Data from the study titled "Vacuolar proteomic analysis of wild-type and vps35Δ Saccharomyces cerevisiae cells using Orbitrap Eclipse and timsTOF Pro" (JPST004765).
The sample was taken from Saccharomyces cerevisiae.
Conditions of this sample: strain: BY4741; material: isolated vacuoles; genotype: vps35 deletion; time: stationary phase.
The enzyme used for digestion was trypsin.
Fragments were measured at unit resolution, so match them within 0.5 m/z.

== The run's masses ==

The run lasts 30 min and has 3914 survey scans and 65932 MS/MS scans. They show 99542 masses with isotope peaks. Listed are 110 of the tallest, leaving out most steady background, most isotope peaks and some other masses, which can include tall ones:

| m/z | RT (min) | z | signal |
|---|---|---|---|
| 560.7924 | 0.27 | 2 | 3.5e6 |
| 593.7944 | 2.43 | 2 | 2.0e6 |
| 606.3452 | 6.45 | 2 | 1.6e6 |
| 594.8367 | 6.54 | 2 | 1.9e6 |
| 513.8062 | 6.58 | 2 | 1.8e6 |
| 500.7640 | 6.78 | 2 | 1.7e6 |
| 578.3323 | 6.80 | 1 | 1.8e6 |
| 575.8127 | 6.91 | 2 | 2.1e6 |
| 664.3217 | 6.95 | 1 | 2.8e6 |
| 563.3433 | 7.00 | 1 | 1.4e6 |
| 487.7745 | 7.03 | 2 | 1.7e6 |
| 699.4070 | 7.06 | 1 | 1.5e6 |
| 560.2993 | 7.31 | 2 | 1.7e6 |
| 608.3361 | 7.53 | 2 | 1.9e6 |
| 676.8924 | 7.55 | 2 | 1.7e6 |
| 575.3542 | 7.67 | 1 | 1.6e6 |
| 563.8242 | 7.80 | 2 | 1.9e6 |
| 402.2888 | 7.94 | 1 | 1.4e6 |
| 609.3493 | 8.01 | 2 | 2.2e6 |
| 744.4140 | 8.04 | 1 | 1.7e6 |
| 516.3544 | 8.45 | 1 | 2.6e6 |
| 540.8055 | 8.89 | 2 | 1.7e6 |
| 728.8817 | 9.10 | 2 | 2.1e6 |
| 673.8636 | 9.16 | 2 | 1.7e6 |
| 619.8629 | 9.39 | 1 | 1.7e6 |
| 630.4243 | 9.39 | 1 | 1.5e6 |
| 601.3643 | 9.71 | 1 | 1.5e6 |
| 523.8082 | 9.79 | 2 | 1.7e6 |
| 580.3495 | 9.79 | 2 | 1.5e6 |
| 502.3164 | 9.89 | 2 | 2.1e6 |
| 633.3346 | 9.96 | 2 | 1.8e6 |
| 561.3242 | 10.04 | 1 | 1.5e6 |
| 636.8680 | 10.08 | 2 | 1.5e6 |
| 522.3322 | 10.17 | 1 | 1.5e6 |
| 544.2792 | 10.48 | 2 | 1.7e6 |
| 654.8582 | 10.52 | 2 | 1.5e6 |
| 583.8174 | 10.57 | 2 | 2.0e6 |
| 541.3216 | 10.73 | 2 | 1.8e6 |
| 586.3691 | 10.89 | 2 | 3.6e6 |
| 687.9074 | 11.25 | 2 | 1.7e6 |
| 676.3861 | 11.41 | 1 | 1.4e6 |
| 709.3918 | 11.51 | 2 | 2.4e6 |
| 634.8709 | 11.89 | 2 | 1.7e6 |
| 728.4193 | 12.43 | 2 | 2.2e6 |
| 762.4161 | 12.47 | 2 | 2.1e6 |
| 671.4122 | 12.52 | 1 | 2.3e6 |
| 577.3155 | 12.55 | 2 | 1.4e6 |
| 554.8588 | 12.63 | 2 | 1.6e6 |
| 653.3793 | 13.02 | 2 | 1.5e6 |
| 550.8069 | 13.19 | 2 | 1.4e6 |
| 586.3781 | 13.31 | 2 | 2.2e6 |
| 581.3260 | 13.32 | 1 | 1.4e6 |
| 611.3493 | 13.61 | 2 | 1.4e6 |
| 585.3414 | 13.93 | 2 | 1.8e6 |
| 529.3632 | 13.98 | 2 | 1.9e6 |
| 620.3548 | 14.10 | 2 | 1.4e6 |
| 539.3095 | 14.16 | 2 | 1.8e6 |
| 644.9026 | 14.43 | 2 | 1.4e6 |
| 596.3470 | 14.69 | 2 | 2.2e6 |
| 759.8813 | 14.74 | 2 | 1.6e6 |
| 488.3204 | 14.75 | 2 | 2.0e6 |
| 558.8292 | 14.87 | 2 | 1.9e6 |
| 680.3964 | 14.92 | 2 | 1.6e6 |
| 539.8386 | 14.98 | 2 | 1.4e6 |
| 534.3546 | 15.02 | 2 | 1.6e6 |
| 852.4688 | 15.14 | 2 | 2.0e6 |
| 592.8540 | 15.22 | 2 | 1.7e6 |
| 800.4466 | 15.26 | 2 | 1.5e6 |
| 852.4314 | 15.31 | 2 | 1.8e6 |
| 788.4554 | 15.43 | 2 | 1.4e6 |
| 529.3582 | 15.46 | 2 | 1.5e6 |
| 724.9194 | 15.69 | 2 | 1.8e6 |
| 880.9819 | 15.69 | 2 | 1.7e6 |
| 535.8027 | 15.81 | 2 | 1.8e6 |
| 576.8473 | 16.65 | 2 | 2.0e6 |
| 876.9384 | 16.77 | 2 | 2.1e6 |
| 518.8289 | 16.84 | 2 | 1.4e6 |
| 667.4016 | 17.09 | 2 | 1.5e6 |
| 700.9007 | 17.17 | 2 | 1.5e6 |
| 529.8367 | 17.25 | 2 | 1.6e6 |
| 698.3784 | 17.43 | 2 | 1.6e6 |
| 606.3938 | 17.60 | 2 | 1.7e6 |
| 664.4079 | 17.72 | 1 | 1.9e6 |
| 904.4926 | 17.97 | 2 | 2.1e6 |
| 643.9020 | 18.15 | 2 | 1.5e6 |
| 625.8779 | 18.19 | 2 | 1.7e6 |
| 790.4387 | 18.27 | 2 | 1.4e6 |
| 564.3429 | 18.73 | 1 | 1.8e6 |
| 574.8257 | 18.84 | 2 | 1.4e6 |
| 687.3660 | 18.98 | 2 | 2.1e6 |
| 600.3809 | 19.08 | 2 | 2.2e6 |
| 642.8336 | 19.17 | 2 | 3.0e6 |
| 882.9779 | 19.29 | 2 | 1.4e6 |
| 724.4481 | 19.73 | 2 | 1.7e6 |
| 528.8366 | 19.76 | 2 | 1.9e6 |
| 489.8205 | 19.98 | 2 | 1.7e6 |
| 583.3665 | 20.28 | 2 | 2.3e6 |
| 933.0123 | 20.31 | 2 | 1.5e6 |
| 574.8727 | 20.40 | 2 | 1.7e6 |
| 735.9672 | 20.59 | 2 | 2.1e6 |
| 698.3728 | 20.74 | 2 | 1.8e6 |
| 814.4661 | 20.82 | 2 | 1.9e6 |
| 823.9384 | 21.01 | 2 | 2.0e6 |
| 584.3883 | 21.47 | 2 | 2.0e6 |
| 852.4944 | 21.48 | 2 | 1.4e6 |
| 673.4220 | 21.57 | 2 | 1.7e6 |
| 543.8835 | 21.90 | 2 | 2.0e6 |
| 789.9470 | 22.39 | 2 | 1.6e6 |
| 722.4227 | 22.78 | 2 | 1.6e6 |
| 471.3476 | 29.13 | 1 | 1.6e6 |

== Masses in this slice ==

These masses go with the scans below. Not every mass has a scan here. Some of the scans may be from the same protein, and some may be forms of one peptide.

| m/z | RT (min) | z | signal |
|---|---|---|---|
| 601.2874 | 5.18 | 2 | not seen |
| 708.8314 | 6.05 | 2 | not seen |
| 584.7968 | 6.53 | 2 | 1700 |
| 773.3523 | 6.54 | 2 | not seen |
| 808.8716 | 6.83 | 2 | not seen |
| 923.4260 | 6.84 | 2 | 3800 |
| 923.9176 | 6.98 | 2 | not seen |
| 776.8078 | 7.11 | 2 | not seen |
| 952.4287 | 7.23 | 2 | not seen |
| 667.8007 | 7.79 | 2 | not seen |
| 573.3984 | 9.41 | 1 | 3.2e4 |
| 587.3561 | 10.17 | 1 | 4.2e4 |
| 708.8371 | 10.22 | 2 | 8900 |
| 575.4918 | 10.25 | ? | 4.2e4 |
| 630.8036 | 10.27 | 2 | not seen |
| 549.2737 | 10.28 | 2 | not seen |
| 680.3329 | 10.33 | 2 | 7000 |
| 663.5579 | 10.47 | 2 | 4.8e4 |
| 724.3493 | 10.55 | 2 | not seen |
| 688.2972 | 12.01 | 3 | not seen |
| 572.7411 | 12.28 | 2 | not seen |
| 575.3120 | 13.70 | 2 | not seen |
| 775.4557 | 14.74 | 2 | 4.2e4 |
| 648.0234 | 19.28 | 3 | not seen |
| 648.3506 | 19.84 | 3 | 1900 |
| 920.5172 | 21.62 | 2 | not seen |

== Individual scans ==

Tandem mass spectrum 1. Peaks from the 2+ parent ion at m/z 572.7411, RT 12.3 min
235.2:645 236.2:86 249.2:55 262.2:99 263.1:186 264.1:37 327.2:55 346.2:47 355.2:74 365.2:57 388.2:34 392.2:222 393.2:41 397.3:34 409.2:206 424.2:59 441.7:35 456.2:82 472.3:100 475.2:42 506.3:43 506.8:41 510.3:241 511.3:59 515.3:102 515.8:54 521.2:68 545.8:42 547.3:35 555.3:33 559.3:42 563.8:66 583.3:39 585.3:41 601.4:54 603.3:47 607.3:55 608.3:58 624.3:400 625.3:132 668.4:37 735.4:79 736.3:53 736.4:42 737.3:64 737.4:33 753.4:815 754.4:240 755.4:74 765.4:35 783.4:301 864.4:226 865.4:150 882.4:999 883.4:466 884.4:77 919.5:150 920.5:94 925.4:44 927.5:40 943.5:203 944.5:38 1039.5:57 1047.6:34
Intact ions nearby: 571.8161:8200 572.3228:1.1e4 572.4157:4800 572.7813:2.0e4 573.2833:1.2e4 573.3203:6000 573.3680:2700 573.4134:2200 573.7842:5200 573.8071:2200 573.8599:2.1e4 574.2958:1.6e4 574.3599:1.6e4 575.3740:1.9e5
Hits:
- DFEENTFDK | 99%
Source protein: Sterol 24-C-methyltransferase ERG6 (ERG6, P25087)
Peaks accounted for: 235.2 a2, 262.2 y2, 263.1 b2, 392.2 b3, 393.2 b3 iso1, 409.2 y3, 441.7 y7^2, 510.3 y4, 511.3 y4 iso1, 515.3 y8^2, 521.2 b4, 563.8 parent-H2O^2, 624.3 y5, 625.3 y5 iso1, 735.4 y6-H2O, 753.4 y6, 754.4 y6 iso1, 864.4 y7-H2O, 882.4 y7

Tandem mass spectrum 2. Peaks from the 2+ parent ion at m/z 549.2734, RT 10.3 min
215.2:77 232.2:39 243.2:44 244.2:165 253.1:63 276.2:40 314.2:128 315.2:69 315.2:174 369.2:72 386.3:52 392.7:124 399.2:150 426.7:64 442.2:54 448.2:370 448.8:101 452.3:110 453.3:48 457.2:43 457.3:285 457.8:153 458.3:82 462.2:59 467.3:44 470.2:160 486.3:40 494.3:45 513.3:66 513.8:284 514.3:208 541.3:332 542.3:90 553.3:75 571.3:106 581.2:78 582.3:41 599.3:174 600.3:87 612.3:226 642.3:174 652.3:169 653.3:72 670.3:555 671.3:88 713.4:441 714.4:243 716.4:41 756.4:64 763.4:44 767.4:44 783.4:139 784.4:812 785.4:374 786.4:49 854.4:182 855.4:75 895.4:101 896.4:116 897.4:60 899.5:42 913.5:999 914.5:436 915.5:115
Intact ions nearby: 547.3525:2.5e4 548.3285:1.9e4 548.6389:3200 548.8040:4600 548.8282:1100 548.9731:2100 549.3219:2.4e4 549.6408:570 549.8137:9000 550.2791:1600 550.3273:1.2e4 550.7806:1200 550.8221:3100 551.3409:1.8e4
Hits:
- AIEATC(+57.02)HAPK | 99%
Source protein: Sterol 24-C-methyltransferase ERG6 (ERG6, P25087)
Peaks accounted for: 244.2 y2, 314.2 b3, 315.2 y3, 448.2 y8-H2O^2, 452.3 y4, 457.3 y8^2, 486.3 b5, 513.8 y9^2, 541.3 parent-NH3^2, 612.3 y5, 713.4 y6, 714.4 y6 iso1, 767.4 y7-NH3, 783.4 b7, 784.4 y7, 785.4 y7 iso1, 854.4 b8, 855.4 b8 iso1, 895.4 y8-H2O, 896.4 y8-NH3, 897.4 y8-NH3 iso1, 913.5 y8, 914.5 y8 iso1

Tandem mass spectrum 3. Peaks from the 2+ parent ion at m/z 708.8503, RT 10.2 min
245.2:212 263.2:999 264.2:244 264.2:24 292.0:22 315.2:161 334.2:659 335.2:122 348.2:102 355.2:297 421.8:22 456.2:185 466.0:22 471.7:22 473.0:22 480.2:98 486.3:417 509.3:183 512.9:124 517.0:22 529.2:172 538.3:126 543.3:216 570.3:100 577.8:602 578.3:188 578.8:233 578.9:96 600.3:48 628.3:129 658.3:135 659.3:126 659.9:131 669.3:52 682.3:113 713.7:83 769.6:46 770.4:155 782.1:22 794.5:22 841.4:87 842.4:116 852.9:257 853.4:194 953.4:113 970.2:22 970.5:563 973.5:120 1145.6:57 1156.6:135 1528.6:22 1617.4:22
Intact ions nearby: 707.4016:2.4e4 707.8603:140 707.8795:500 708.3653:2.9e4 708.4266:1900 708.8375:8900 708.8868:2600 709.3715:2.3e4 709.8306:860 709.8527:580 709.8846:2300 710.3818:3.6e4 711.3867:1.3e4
Hits:
- VYAIEATC(+57.02)H(+57.02)APK | 85%
Source protein: Sterol 24-C-methyltransferase ERG6 (ERG6, P25087)
Peaks accounted for: 245.2 b2-H2O, 263.2 b2, 315.2 y3, 334.2 b3, 509.3 y4, 577.8 y10^2, 669.3 y5, 770.4 y6, 841.4 y7, 953.4 y8-NH3, 970.5 y8, 1145.6 a10

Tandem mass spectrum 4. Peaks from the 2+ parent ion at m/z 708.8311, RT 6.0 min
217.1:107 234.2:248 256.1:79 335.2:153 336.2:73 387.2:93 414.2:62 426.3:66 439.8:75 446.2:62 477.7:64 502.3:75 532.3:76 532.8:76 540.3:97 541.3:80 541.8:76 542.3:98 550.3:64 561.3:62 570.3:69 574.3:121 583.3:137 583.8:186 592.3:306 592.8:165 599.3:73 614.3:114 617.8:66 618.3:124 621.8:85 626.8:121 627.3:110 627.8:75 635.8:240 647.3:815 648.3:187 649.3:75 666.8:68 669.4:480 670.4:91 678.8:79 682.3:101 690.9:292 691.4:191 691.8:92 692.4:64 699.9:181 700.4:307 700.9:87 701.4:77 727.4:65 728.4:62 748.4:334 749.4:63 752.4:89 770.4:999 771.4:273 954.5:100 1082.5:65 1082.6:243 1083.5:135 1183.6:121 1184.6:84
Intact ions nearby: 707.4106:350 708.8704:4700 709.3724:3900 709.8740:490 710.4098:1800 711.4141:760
Hits:
- KPENAETPSQTSQ | 99%
Source protein: Sterol 24-C-methyltransferase ERG6 (ERG6, P25087)
Peaks accounted for: 217.1 y2-NH3, 234.2 y2, 335.2 y3, 446.2 y4-NH3, 532.3 y5-H2O, 540.3 b5, 541.8 b10^2, 550.3 y5, 592.3 b11^2, 647.3 y6, 648.3 y6 iso1, 669.4 b6, 670.4 b6 iso1, 699.9 parent-H2O^2, 748.4 y7, 749.4 y7 iso1, 752.4 b7-H2O, 770.4 b7, 771.4 b7 iso1, 954.5 b9, 1082.6 b10, 1083.5 b10 iso1, 1183.6 b11, 1184.6 b11 iso1

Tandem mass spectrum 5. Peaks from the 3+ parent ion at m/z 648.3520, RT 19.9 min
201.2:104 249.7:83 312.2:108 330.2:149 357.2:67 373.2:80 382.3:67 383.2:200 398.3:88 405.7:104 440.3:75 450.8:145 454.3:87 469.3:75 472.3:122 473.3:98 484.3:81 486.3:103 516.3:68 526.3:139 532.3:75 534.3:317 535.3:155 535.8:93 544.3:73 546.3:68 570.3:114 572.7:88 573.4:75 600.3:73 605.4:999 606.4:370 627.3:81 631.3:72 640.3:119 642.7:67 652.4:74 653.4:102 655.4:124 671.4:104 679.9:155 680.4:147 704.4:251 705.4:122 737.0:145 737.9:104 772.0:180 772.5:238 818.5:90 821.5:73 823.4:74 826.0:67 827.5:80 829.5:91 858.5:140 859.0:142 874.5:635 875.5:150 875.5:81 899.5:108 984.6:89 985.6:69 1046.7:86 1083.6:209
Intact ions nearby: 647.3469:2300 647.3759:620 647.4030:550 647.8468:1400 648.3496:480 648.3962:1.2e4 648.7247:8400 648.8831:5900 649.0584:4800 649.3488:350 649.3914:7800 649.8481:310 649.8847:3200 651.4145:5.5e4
Hits:
- EVTAALENAAVGLVAGGK(+58.01)SK | 35%
Source protein: Sterol 24-C-methyltransferase ERG6 (ERG6, P25087), if the peptide is right
Peaks accounted for: 201.2 a2, 312.2 b3-H2O, 330.2 b3, 373.2 a4, 383.2 b4-H2O, 454.3 b5-H2O, 472.3 b5, 516.3 y5-H2O, 526.3 b11-H2O^2, 534.3 y5, 572.7 y18^3, 605.4 y6, 606.4 y6 iso1, 642.7 parent-H2O^3, 679.9 y14^2, 704.4 y7, 772.0 y16^2, 874.5 y9, 875.5 y9 iso1, 899.5 b9

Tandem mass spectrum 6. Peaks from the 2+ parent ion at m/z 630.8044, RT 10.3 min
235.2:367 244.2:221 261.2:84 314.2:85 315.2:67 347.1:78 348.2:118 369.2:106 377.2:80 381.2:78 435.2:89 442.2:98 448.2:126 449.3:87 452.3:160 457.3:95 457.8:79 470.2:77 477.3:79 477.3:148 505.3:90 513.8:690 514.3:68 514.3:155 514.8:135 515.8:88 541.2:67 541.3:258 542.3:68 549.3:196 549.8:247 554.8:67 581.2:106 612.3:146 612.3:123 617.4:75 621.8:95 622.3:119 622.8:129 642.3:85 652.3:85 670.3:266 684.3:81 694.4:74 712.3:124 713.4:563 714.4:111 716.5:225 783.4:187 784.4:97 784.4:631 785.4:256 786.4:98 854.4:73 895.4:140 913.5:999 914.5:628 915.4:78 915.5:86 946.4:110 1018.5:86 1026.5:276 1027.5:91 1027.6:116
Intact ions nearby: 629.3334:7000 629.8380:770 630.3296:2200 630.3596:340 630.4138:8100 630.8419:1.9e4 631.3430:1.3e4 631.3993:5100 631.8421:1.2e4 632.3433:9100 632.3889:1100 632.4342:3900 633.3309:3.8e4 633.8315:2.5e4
Compared with scan 2, this peptide measures about 163.06 Da heavier. The peaks in common include scan 2's y3, y4, y5, y6, y7, y8, y8^2 and y9^2. Moved by the same mass: that scan's b3 to 477.3 (b4 here), b7 to 946.4 (b8 here).
Hits:
- YAIEATC(+57.02)HAPK | 99%
Source protein: Sterol 24-C-methyltransferase ERG6 (ERG6, P25087)
Peaks accounted for: 235.2 b2, 244.2 y2, 315.2 y3, 348.2 b3, 435.2 y4-NH3, 452.3 y4, 457.3 y8^2, 477.3 b4, 513.8 y9^2, 549.3 y10^2, 612.3 y5, 621.8 parent-H2O^2, 713.4 y6, 714.4 y6 iso1, 784.4 y7, 785.4 y7 iso1, 895.4 y8-H2O, 913.5 y8, 914.5 y8 iso1, 946.4 b8, 1026.5 y9, 1027.5 y9 iso1

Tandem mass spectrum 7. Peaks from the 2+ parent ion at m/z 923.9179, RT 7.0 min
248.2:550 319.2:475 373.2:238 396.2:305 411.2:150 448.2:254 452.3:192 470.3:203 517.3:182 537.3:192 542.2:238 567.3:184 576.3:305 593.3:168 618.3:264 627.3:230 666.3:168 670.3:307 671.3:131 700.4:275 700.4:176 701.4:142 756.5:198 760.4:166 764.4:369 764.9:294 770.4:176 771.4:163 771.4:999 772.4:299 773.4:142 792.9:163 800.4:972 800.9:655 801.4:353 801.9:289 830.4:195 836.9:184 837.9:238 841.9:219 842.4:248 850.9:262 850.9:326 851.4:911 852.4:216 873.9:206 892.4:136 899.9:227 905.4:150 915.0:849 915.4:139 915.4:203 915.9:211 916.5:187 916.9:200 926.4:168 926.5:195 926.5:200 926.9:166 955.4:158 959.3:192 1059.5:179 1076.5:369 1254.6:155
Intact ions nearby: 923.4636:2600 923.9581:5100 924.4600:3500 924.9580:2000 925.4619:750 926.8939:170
Hits:
- KPEN(+0.98)AETPSQTSQEATQ | 95%
Source protein: Sterol 24-C-methyltransferase ERG6 (ERG6, P25087)
Peaks accounted for: 248.2 y2, 319.2 y3, 448.2 y4, 452.3 b4-H2O, 470.3 b4, 576.3 y5, 670.3 b6, 671.3 b6 iso1, 764.4 y7, 771.4 b7, 772.4 b7 iso1, 800.4 b15^2, 850.9 b16^2, 892.4 y8, 915.0 parent-H2O^2, 955.4 b9, 1059.5 y10-NH3, 1076.5 y10, 1254.6 b12-NH3

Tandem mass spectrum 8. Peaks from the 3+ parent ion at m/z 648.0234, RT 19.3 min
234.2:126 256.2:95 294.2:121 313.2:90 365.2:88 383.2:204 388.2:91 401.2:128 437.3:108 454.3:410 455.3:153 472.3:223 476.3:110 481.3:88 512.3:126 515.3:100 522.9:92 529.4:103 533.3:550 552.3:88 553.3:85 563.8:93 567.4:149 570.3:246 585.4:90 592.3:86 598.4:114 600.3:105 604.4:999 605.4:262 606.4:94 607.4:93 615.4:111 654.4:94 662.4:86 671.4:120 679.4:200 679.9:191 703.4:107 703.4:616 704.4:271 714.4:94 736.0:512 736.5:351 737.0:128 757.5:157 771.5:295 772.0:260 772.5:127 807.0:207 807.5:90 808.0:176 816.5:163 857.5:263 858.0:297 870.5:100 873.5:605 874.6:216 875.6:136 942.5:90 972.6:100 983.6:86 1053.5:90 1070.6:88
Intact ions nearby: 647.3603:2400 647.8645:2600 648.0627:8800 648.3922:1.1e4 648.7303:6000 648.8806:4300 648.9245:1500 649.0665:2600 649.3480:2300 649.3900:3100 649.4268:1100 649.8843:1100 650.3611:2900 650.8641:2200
Hits:
- EVTAALENAAVGLVAGGK(+57.02)SK | 70%
Source protein: Sterol 24-C-methyltransferase ERG6 (ERG6, P25087), if the peptide is right
Peaks accounted for: 234.2 y2, 383.2 b4-H2O, 401.2 b4, 437.3 y9^2, 454.3 b5-H2O, 455.3 b5-H2O iso1, 472.3 b5, 476.3 y4, 515.3 y5-H2O, 533.3 y5, 563.8 b12^2, 567.4 b6-H2O, 585.4 b6, 604.4 y6, 605.4 y6 iso1, 679.4 y14^2, 703.4 y7, 704.4 y7 iso1, 714.4 b7, 736.0 y15^2, 771.5 y16^2, 807.0 y17^2, 816.5 y8, 857.5 y18^2, 873.5 y9, 874.6 y9 iso1, 972.6 y10

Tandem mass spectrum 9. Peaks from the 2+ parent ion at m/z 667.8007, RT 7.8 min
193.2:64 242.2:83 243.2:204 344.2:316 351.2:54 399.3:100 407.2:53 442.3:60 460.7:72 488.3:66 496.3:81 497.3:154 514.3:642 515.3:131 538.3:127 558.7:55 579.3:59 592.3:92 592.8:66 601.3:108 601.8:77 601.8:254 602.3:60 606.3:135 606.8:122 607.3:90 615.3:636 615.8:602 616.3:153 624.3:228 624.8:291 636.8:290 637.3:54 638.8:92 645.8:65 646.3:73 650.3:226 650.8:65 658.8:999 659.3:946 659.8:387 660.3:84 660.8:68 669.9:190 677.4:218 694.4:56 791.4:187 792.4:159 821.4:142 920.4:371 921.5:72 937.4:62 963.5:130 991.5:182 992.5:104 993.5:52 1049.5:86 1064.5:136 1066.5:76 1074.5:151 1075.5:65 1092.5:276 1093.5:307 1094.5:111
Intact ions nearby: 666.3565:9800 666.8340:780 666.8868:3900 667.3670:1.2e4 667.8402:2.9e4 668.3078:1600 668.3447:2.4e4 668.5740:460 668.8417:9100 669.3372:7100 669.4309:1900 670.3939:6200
Hits:
- RLEDYNEATHS | 99%
Source protein: Sterol 24-C-methyltransferase ERG6 (ERG6, P25087)
Peaks accounted for: 242.2 a2, 243.2 y2, 344.2 y3, 399.3 b3, 496.3 b4-H2O, 497.3 b4-NH3, 514.3 b4, 515.3 b4 iso1, 615.3 b10^2, 658.8 parent-H2O^2, 677.4 b5, 791.4 b6, 821.4 y7, 920.4 b7, 921.5 b7 iso1, 963.5 a8, 991.5 b8, 992.5 b8 iso1, 1064.5 a9, 1074.5 b9-H2O, 1092.5 b9

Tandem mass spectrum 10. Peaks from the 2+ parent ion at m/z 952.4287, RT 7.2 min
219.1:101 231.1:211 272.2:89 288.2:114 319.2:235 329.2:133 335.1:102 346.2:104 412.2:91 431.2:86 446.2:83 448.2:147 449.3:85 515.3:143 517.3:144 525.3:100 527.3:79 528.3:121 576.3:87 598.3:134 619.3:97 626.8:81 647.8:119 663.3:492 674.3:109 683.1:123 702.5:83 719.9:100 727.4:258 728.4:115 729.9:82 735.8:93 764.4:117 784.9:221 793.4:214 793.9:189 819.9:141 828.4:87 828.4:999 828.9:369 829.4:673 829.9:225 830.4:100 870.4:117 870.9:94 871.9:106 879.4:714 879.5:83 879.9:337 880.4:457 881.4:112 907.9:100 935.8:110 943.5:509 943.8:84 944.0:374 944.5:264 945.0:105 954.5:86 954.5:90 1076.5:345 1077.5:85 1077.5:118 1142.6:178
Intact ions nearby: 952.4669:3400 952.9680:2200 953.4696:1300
Against scan 7, the neutral mass is about 57.02 Da heavier. Shared peaks include that scan's y3, y4, y5, y7 and y10. Shifted by that mass, divided by the ion's charge: scan 7's b4 to 527.3, b6 to 727.4, b7 to 828.4, b15^2 to 828.9, b16^2 to 879.4.
Hits:
- K(+58.01)PENAETPSQTSQEATQ | 70%
Source protein: Sterol 24-C-methyltransferase ERG6 (ERG6, P25087), if the peptide is right
Peaks accounted for: 231.1 y2-NH3, 319.2 y3, 431.2 y4-NH3, 448.2 y4, 527.3 b4, 576.3 y5, 598.3 b5, 663.3 y6, 727.4 b6, 728.4 b6 iso1, 764.4 y7, 828.4 b7, 828.9 b15^2, 879.4 b16^2, 943.5 parent-H2O^2, 1076.5 y10, 1077.5 y10 iso1

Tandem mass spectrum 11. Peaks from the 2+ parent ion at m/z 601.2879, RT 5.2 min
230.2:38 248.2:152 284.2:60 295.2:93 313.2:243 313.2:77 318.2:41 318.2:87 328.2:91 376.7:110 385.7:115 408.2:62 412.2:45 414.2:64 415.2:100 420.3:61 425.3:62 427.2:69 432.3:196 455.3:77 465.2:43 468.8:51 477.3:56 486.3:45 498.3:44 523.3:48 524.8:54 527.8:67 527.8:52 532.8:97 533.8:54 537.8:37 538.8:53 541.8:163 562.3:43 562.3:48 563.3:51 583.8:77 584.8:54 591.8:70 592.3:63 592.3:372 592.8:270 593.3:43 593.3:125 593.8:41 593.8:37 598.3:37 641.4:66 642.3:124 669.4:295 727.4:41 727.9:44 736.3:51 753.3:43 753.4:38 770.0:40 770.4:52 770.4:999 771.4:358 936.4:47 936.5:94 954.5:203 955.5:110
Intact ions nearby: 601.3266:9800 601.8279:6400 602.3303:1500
Relative to scan 4, this peptide measures about 215.09 Da lighter. Shared peaks include scan 4's b6, b7, b9 and b10^2. Shifted by that mass: scan 4's y6 to 432.3 (y4 here).
Hits:
- KPENAETPSQT | 99%
Source protein: Sterol 24-C-methyltransferase ERG6 (ERG6, P25087)
Peaks accounted for: 230.2 y2-H2O, 248.2 y2, 318.2 y3-NH3, 385.7 b7^2, 414.2 y4-H2O, 415.2 y4-NH3, 432.3 y4, 523.3 b5-NH3, 541.8 b10^2, 592.3 parent-H2O^2, 641.4 a6, 669.4 b6, 753.3 b7-NH3, 770.4 b7, 771.4 b7 iso1, 936.5 b9-H2O, 954.5 b9, 955.5 b9 iso1

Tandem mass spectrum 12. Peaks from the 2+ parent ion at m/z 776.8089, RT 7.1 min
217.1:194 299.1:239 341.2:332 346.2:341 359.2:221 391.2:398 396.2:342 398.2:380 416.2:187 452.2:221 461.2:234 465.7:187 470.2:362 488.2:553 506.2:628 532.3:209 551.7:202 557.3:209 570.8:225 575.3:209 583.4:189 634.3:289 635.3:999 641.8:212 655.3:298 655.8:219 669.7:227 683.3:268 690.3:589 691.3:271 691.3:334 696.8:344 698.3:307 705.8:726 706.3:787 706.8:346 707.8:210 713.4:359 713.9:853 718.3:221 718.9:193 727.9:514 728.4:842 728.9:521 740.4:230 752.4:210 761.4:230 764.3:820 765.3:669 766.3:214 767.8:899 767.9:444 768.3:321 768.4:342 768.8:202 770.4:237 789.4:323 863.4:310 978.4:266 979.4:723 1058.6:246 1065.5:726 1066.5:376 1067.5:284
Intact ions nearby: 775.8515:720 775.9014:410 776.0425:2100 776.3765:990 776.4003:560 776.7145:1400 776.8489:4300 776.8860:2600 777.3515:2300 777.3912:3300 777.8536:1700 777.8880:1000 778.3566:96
Hits:
- AASEESDVEEDEDK | 99%
Source protein: Ribosome biogenesis protein ERB1 (ERB1, Q04660)
Peaks accounted for: 341.2 b4-H2O, 359.2 b4, 391.2 y3, 470.2 b5-H2O, 488.2 b5, 506.2 y4, 557.3 b6-H2O, 575.3 b6, 635.3 y5, 690.3 b7, 691.3 b7 iso1, 705.8 y12^2, 761.4 a8, 764.3 y6, 767.8 parent-H2O^2, 789.4 b8, 863.4 y7, 978.4 y8, 1065.5 y9, 1066.5 y9 iso1

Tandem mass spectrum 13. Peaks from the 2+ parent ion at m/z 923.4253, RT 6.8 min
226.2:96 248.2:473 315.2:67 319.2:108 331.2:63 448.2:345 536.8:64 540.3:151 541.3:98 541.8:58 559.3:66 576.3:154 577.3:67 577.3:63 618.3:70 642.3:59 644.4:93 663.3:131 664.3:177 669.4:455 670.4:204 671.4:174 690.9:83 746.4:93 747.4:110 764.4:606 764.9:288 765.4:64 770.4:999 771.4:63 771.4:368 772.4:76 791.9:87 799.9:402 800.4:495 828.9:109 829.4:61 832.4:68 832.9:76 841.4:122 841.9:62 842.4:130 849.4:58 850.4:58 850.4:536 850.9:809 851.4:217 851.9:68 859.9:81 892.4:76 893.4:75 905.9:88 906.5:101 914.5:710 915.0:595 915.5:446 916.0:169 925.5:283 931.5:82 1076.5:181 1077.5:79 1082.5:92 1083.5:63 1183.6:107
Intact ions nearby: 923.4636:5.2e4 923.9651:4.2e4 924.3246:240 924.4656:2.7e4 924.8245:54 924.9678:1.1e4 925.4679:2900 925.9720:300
Compared with scan 7, the neutral mass is about 0.99 Da lighter. Recurring here: that scan's y2, y3, y4, y5, y7, y8 and y10.
Hits:
- KPENAETPSQTSQEATQ | 99%
Source protein: Sterol 24-C-methyltransferase ERG6 (ERG6, P25087)
Peaks accounted for: 226.2 b2, 248.2 y2, 319.2 y3, 448.2 y4, 540.3 b5, 541.8 b10^2, 559.3 y5-NH3, 576.3 y5, 577.3 y5 iso1, 663.3 y6, 669.4 b6, 670.4 b6 iso1, 746.4 y7-H2O, 747.4 y7-NH3, 764.4 y7, 770.4 b7, 771.4 b7 iso1, 799.9 b15^2, 849.4 b8-H2O, 850.4 b8-NH3, 892.4 y8, 914.5 parent-H2O^2, 1076.5 y10, 1077.5 y10 iso1, 1082.5 b10, 1083.5 b10 iso1, 1183.6 b11

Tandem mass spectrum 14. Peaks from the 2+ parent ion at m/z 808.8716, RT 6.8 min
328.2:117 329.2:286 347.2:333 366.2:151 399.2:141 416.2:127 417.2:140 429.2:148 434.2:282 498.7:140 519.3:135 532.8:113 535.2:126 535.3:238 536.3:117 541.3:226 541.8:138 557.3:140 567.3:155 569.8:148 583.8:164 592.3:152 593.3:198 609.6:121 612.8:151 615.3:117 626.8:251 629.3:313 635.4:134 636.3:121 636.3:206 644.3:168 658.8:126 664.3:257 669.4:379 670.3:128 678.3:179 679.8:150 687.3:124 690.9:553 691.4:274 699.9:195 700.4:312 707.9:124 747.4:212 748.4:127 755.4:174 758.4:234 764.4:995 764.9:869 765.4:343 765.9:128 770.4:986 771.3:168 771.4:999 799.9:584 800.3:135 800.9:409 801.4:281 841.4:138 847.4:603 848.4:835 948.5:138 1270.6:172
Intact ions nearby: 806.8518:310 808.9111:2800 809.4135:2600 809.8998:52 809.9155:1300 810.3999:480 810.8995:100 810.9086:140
Compared with scan 4, this peptide measures about 200.08 Da heavier. The peaks in common include scan 4's b6 and b7. Moved by the same mass: that scan's y2 to 434.2 (y4 here), y3 to 535.3 (y5 here), y6 to 847.4 (y8 here), y7 to 948.5 (y9 here).
Hits:
- KPENAETPSQTSQEA | 99%
Source protein: Sterol 24-C-methyltransferase ERG6 (ERG6, P25087)
Peaks accounted for: 329.2 y3-H2O, 347.2 y3, 416.2 y4-H2O, 417.2 y4-NH3, 434.2 y4, 535.3 y5, 669.4 b6, 670.3 b6 iso1, 764.4 b14^2, 770.4 b7, 771.3 b7 iso1, 799.9 parent-H2O^2, 847.4 y8, 948.5 y9, 1270.6 b12

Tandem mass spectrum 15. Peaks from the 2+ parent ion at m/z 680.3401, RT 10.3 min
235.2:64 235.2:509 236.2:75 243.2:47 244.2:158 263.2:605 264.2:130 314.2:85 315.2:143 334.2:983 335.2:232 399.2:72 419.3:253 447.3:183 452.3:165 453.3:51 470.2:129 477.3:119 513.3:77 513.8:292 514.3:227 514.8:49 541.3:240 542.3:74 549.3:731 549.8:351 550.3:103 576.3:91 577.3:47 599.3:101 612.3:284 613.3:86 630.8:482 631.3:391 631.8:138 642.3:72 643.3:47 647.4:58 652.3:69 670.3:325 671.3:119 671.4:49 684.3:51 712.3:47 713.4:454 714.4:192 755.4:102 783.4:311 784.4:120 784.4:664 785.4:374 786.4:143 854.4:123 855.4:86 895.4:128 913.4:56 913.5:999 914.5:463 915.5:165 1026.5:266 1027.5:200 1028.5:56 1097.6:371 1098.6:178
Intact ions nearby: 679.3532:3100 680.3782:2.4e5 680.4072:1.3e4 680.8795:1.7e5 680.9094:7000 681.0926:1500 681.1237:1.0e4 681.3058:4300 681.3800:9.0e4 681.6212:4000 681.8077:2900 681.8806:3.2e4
Compared with scan 3, the neutral mass is about 57.02 Da lighter. Recurring here: scan 3's b2, b3 and y3. Moved by the same mass: scan 3's y4 to 452.3, y5 to 612.3, y6 to 713.4, y7 to 784.4, y8 to 913.5.
Hits:
- VYAIEATC(+57.02)HAPK | 99%
Source protein: Sterol 24-C-methyltransferase ERG6 (ERG6, P25087)
Peaks accounted for: 235.2 a2, 244.2 y2, 263.2 b2, 315.2 y3, 334.2 b3, 419.3 a4, 447.3 b4, 452.3 y4, 453.3 y4 iso1, 513.8 y9^2, 549.3 y10^2, 576.3 b5, 612.3 y5, 613.3 y5 iso1, 630.8 y11^2, 647.4 b6, 713.4 y6, 714.4 y6 iso1, 784.4 y7, 785.4 y7 iso1, 895.4 y8-H2O, 913.5 y8, 914.5 y8 iso1, 1026.5 y9, 1097.6 y10

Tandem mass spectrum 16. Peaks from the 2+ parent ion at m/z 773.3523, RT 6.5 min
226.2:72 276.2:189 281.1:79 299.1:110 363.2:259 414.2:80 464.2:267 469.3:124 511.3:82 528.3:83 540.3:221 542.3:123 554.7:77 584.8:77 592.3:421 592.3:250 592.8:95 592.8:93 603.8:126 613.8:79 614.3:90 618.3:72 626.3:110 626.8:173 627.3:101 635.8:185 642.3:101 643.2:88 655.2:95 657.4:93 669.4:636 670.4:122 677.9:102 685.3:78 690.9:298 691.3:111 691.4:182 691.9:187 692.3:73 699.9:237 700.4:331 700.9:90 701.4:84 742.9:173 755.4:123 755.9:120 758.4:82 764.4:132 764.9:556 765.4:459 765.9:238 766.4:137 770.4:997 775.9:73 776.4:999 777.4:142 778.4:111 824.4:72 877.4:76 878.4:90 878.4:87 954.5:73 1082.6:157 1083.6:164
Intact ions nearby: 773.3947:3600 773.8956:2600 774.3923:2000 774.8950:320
Relative to scan 14, this peptide measures about 71.04 Da lighter. Recurring here: that scan's b6 and b7. Shifted by that mass: scan 14's y3 to 276.2 (y2 here), y4 to 363.2 (y3 here), y5 to 464.2 (y4 here), y8 to 776.4 (y7 here), y9 to 877.4 (y8 here).
Hits:
- KPENAETPSQTSQE | 99%
Source protein: Sterol 24-C-methyltransferase ERG6 (ERG6, P25087)
Peaks accounted for: 226.2 b2, 276.2 y2, 363.2 y3, 464.2 y4, 469.3 b4, 540.3 b5, 592.3 y5, 669.4 b6, 670.4 b6 iso1, 758.4 y7-H2O, 764.4 parent-H2O^2, 770.4 b7, 776.4 y7, 777.4 y7 iso1, 877.4 y8, 954.5 b9, 1082.6 b10

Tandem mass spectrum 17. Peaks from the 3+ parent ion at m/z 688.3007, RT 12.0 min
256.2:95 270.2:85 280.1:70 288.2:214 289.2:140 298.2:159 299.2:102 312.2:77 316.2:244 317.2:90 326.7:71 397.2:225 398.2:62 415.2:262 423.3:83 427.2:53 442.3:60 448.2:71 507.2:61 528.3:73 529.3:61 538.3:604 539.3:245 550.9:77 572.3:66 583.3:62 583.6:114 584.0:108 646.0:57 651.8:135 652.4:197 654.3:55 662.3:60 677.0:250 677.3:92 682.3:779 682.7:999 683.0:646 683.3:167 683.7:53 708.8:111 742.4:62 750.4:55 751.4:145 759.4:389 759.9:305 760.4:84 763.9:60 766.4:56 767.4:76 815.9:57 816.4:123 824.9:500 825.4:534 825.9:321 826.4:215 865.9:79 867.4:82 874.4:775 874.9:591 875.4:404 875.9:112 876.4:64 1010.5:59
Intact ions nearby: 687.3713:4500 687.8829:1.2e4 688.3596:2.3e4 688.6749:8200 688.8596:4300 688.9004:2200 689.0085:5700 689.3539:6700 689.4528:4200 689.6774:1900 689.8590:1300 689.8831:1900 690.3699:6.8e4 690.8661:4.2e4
Hits:
- EWVMTDKYDENNPEHR | 99%
Source protein: Sterol 24-C-methyltransferase ERG6 (ERG6, P25087)
Peaks accounted for: 288.2 a2, 298.2 b2-H2O, 312.2 y2, 316.2 b2, 326.7 y5^2, 397.2 b3-H2O, 398.2 b3-H2O iso1, 415.2 b3, 423.3 y3-H2O, 448.2 y7^2, 528.3 b4-H2O, 538.3 y4, 539.3 y4 iso1, 583.6 y14^3, 652.4 y5, 682.7 parent-H2O^3, 708.8 y11^2, 750.4 y12-H2O^2, 759.4 y12^2, 766.4 y6, 815.9 y13-H2O^2, 824.9 y13^2, 867.4 b14-H2O^2, 874.4 y14^2, 1010.5 y8

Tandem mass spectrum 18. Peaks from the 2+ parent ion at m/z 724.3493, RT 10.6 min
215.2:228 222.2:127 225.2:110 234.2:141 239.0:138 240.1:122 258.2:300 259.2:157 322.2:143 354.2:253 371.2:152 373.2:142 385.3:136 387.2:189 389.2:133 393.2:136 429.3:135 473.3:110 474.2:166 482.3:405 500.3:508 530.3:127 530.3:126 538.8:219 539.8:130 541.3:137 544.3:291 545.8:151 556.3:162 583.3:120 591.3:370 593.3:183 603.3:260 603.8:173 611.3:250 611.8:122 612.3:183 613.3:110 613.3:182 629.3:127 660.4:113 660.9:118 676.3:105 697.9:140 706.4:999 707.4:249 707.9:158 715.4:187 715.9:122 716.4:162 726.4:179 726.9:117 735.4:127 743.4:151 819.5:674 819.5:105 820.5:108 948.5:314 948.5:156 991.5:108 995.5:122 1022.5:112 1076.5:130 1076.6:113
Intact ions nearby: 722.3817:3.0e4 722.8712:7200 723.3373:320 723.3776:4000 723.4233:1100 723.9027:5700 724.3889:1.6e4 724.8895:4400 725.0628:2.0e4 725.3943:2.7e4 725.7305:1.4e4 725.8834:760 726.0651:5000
Hits:
- ELEQELDSTQQK | 99%
Source protein: Intracellular protein transport protein USO1 (USO1, P25386)
Peaks accounted for: 215.2 a2, 225.2 b2-H2O, 258.2 y2-NH3, 354.2 b3-H2O, 385.3 y3-H2O, 482.3 b4-H2O, 500.3 b4, 538.8 y9^2, 591.3 y5, 603.3 y10^2, 611.3 b5-H2O, 629.3 b5, 706.4 y6, 707.4 y6 iso1, 715.4 parent-H2O^2, 819.5 y7, 948.5 y8, 1076.5 y9

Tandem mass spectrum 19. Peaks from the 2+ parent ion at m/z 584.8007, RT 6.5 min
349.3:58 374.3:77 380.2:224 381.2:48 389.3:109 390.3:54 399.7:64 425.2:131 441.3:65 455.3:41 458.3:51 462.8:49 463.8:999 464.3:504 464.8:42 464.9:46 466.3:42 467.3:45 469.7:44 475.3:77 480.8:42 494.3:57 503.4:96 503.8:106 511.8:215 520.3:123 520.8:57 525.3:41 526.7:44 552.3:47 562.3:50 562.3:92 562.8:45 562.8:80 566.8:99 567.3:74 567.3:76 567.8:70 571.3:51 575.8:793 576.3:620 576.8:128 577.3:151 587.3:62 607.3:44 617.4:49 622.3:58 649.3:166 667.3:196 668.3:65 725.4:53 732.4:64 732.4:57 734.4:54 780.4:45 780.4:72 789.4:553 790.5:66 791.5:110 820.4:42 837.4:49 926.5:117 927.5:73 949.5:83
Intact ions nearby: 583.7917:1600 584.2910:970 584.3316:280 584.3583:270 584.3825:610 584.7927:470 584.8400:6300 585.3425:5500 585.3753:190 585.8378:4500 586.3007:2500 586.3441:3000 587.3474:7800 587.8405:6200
Hits:
- ELHGDDIGK(+57.02)K | 75%
Source protein: Sterol 24-C-methyltransferase ERG6 (ERG6, P25087), if the peptide is right
Peaks accounted for: 380.2 b3, 381.2 b3 iso1, 389.3 y3, 463.8 y8^2, 520.3 y9^2, 552.3 b5, 575.8 parent-H2O^2, 617.4 y5, 649.3 b6-H2O, 667.3 b6, 668.3 b6 iso1, 732.4 y6, 780.4 b7, 789.4 y7, 790.5 y7 iso1, 837.4 b8, 926.5 y8, 927.5 y8 iso1

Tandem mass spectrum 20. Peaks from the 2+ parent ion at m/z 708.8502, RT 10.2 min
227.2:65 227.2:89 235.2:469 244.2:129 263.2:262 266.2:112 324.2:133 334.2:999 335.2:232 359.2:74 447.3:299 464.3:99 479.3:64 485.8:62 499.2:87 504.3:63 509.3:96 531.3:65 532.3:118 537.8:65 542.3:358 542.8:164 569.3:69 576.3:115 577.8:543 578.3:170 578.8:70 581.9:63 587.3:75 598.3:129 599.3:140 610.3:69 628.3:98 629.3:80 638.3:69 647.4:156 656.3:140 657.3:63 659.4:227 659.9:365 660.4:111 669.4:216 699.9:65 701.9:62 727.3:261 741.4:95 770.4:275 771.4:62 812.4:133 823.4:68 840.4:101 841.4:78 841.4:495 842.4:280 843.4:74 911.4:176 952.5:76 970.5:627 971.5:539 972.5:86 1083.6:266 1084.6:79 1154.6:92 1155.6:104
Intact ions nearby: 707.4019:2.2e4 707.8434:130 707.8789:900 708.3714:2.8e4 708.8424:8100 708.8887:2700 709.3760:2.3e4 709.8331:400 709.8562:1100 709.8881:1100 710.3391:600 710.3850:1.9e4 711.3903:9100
Same precursor as scan 3 and at about the same time. Shared peaks include that scan's b2, b3, y4, y5, y6, y7, y8 and y10^2.
Hits:
- VYAIEATC(+57.02)H(+57.02)APK | 75%
Source protein: Sterol 24-C-methyltransferase ERG6 (ERG6, P25087), if the peptide is right
Peaks accounted for: 227.2 y2-NH3, 235.2 a2, 244.2 y2, 263.2 b2, 334.2 b3, 447.3 b4, 485.8 y8^2, 509.3 y4, 542.3 y9^2, 576.3 b5, 577.8 y10^2, 587.3 b10^2, 647.4 b6, 659.4 y11^2, 669.4 y5, 699.9 parent-H2O^2, 770.4 y6, 771.4 y6 iso1, 823.4 y7-H2O, 841.4 y7, 842.4 y7 iso1, 952.5 y8-H2O, 970.5 y8, 1083.6 y9, 1154.6 y10, 1155.6 b10-H2O

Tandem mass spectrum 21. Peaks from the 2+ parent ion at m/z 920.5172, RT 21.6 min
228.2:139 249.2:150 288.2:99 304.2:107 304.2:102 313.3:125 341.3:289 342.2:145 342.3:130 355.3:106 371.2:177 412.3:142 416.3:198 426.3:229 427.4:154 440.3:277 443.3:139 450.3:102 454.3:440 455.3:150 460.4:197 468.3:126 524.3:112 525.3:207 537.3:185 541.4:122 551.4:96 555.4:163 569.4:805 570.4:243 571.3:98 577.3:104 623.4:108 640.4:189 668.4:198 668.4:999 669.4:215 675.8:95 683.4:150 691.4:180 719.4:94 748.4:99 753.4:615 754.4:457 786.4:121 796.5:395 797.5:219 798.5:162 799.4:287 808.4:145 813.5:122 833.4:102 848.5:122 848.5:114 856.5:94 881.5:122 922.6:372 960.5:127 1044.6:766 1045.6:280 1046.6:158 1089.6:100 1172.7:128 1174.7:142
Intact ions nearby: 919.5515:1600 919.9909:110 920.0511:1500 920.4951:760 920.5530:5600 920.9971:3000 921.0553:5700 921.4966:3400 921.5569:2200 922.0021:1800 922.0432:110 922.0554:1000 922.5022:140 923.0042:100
Hits:
- VGALLDVQPVC(+57.02)EVTVIK | 99%
Source protein: Probable electron transfer flavoprotein subunit alpha, mitochondrial (AIM45, Q12480)
Peaks accounted for: 228.2 b3, 313.3 a4, 341.3 b4, 426.3 a5, 443.3 y4-NH3, 454.3 b5, 455.3 b5 iso1, 460.4 y4, 541.4 a6 or y5-H2O, 551.4 b6-H2O, 569.4 b6, 570.4 b6 iso1, 640.4 a7, 668.4 b7, 669.4 b7 iso1, 796.5 b8, 797.5 b8 iso1, 848.5 y7, 1044.6 y9, 1045.6 y9 iso1, 1172.7 y10

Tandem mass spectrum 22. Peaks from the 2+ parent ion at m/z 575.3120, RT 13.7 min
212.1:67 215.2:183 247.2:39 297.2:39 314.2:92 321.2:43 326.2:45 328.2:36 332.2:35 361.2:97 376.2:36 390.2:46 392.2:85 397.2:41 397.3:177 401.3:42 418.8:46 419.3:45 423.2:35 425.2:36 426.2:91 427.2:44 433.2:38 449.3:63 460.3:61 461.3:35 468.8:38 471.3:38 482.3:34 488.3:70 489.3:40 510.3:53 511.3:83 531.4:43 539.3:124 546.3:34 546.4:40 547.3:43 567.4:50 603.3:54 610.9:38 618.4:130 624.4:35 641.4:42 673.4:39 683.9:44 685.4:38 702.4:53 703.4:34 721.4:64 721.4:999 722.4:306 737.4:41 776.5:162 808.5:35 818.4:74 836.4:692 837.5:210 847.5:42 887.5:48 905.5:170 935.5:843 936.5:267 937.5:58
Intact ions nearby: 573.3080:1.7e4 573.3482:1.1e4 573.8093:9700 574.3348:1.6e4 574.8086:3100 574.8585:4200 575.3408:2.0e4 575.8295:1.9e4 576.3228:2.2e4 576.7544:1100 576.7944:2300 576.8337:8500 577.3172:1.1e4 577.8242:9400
Hits:
- TIVDPNIYSK | 99%
Source protein: Ribosome biogenesis protein ERB1 (ERB1, Q04660)
Peaks accounted for: 215.2 b2, 314.2 b3, 361.2 y6^2, 397.3 y3, 401.3 a4, 418.8 y7^2, 510.3 y4, 624.4 y5, 721.4 y6, 722.4 y6 iso1, 818.4 y7-H2O, 836.4 y7, 837.5 y7 iso1, 935.5 y8, 936.5 y8 iso1

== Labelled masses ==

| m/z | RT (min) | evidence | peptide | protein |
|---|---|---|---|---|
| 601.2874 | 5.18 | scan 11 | KPENAETPSQT | ERG6 |
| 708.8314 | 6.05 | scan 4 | KPENAETPSQTSQ | ERG6 |
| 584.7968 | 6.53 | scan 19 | ELHGDDIGK(+57.02)K (uncertain) | ERG6, if the peptide is right |
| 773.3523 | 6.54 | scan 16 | KPENAETPSQTSQE | ERG6 |
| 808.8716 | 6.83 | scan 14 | KPENAETPSQTSQEA | ERG6 |
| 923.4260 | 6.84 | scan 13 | KPENAETPSQTSQEATQ | ERG6 |
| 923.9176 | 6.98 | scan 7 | KPEN(+0.98)AETPSQTSQEATQ | ERG6 |
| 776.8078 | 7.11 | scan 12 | AASEESDVEEDEDK | ERB1 |
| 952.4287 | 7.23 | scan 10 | K(+58.01)PENAETPSQTSQEATQ (uncertain) | ERG6, if the peptide is right |
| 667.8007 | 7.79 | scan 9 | RLEDYNEATHS | ERG6 |
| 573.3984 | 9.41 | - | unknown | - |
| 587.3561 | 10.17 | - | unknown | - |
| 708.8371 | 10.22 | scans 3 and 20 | VYAIEATC(+57.02)H(+57.02)APK | ERG6 |
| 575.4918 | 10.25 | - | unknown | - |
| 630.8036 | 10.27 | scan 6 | YAIEATC(+57.02)HAPK | ERG6 |
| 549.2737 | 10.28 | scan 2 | AIEATC(+57.02)HAPK | ERG6 |
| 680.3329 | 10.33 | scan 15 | VYAIEATC(+57.02)HAPK | ERG6 |
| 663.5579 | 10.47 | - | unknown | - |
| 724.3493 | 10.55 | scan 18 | ELEQELDSTQQK | USO1 |
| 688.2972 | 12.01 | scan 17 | EWVMTDKYDENNPEHR | ERG6 |
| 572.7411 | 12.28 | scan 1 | DFEENTFDK | ERG6 |
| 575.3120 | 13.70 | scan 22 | TIVDPNIYSK | ERB1 |
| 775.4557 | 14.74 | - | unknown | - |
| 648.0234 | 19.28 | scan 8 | EVTAALENAAVGLVAGGK(+57.02)SK (uncertain) | ERG6, if the peptide is right |
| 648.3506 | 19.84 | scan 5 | EVTAALENAAVGLVAGGK(+58.01)SK (only a guess) | ERG6, if the peptide is right |
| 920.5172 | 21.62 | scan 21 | VGALLDVQPVC(+57.02)EVTVIK | AIM45 |

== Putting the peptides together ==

- Scans 1, 2, 3, 4, 6, 7, 9, 11, 13, 14, 15, 16 and 17: 11 peptides of Sterol 24-C-methyltransferase ERG6 (ERG6, P25087). These scans cover residues 62-72, 182-202, 224-239 and 367-383 of its 383 residues. Scans 5, 8, 10, 19 and 20 may belong here too.
- Scans 12 and 22: 2 peptides of Ribosome biogenesis protein ERB1 (ERB1, Q04660). These scans cover residues 18-31 and 118-127 of its 807 residues.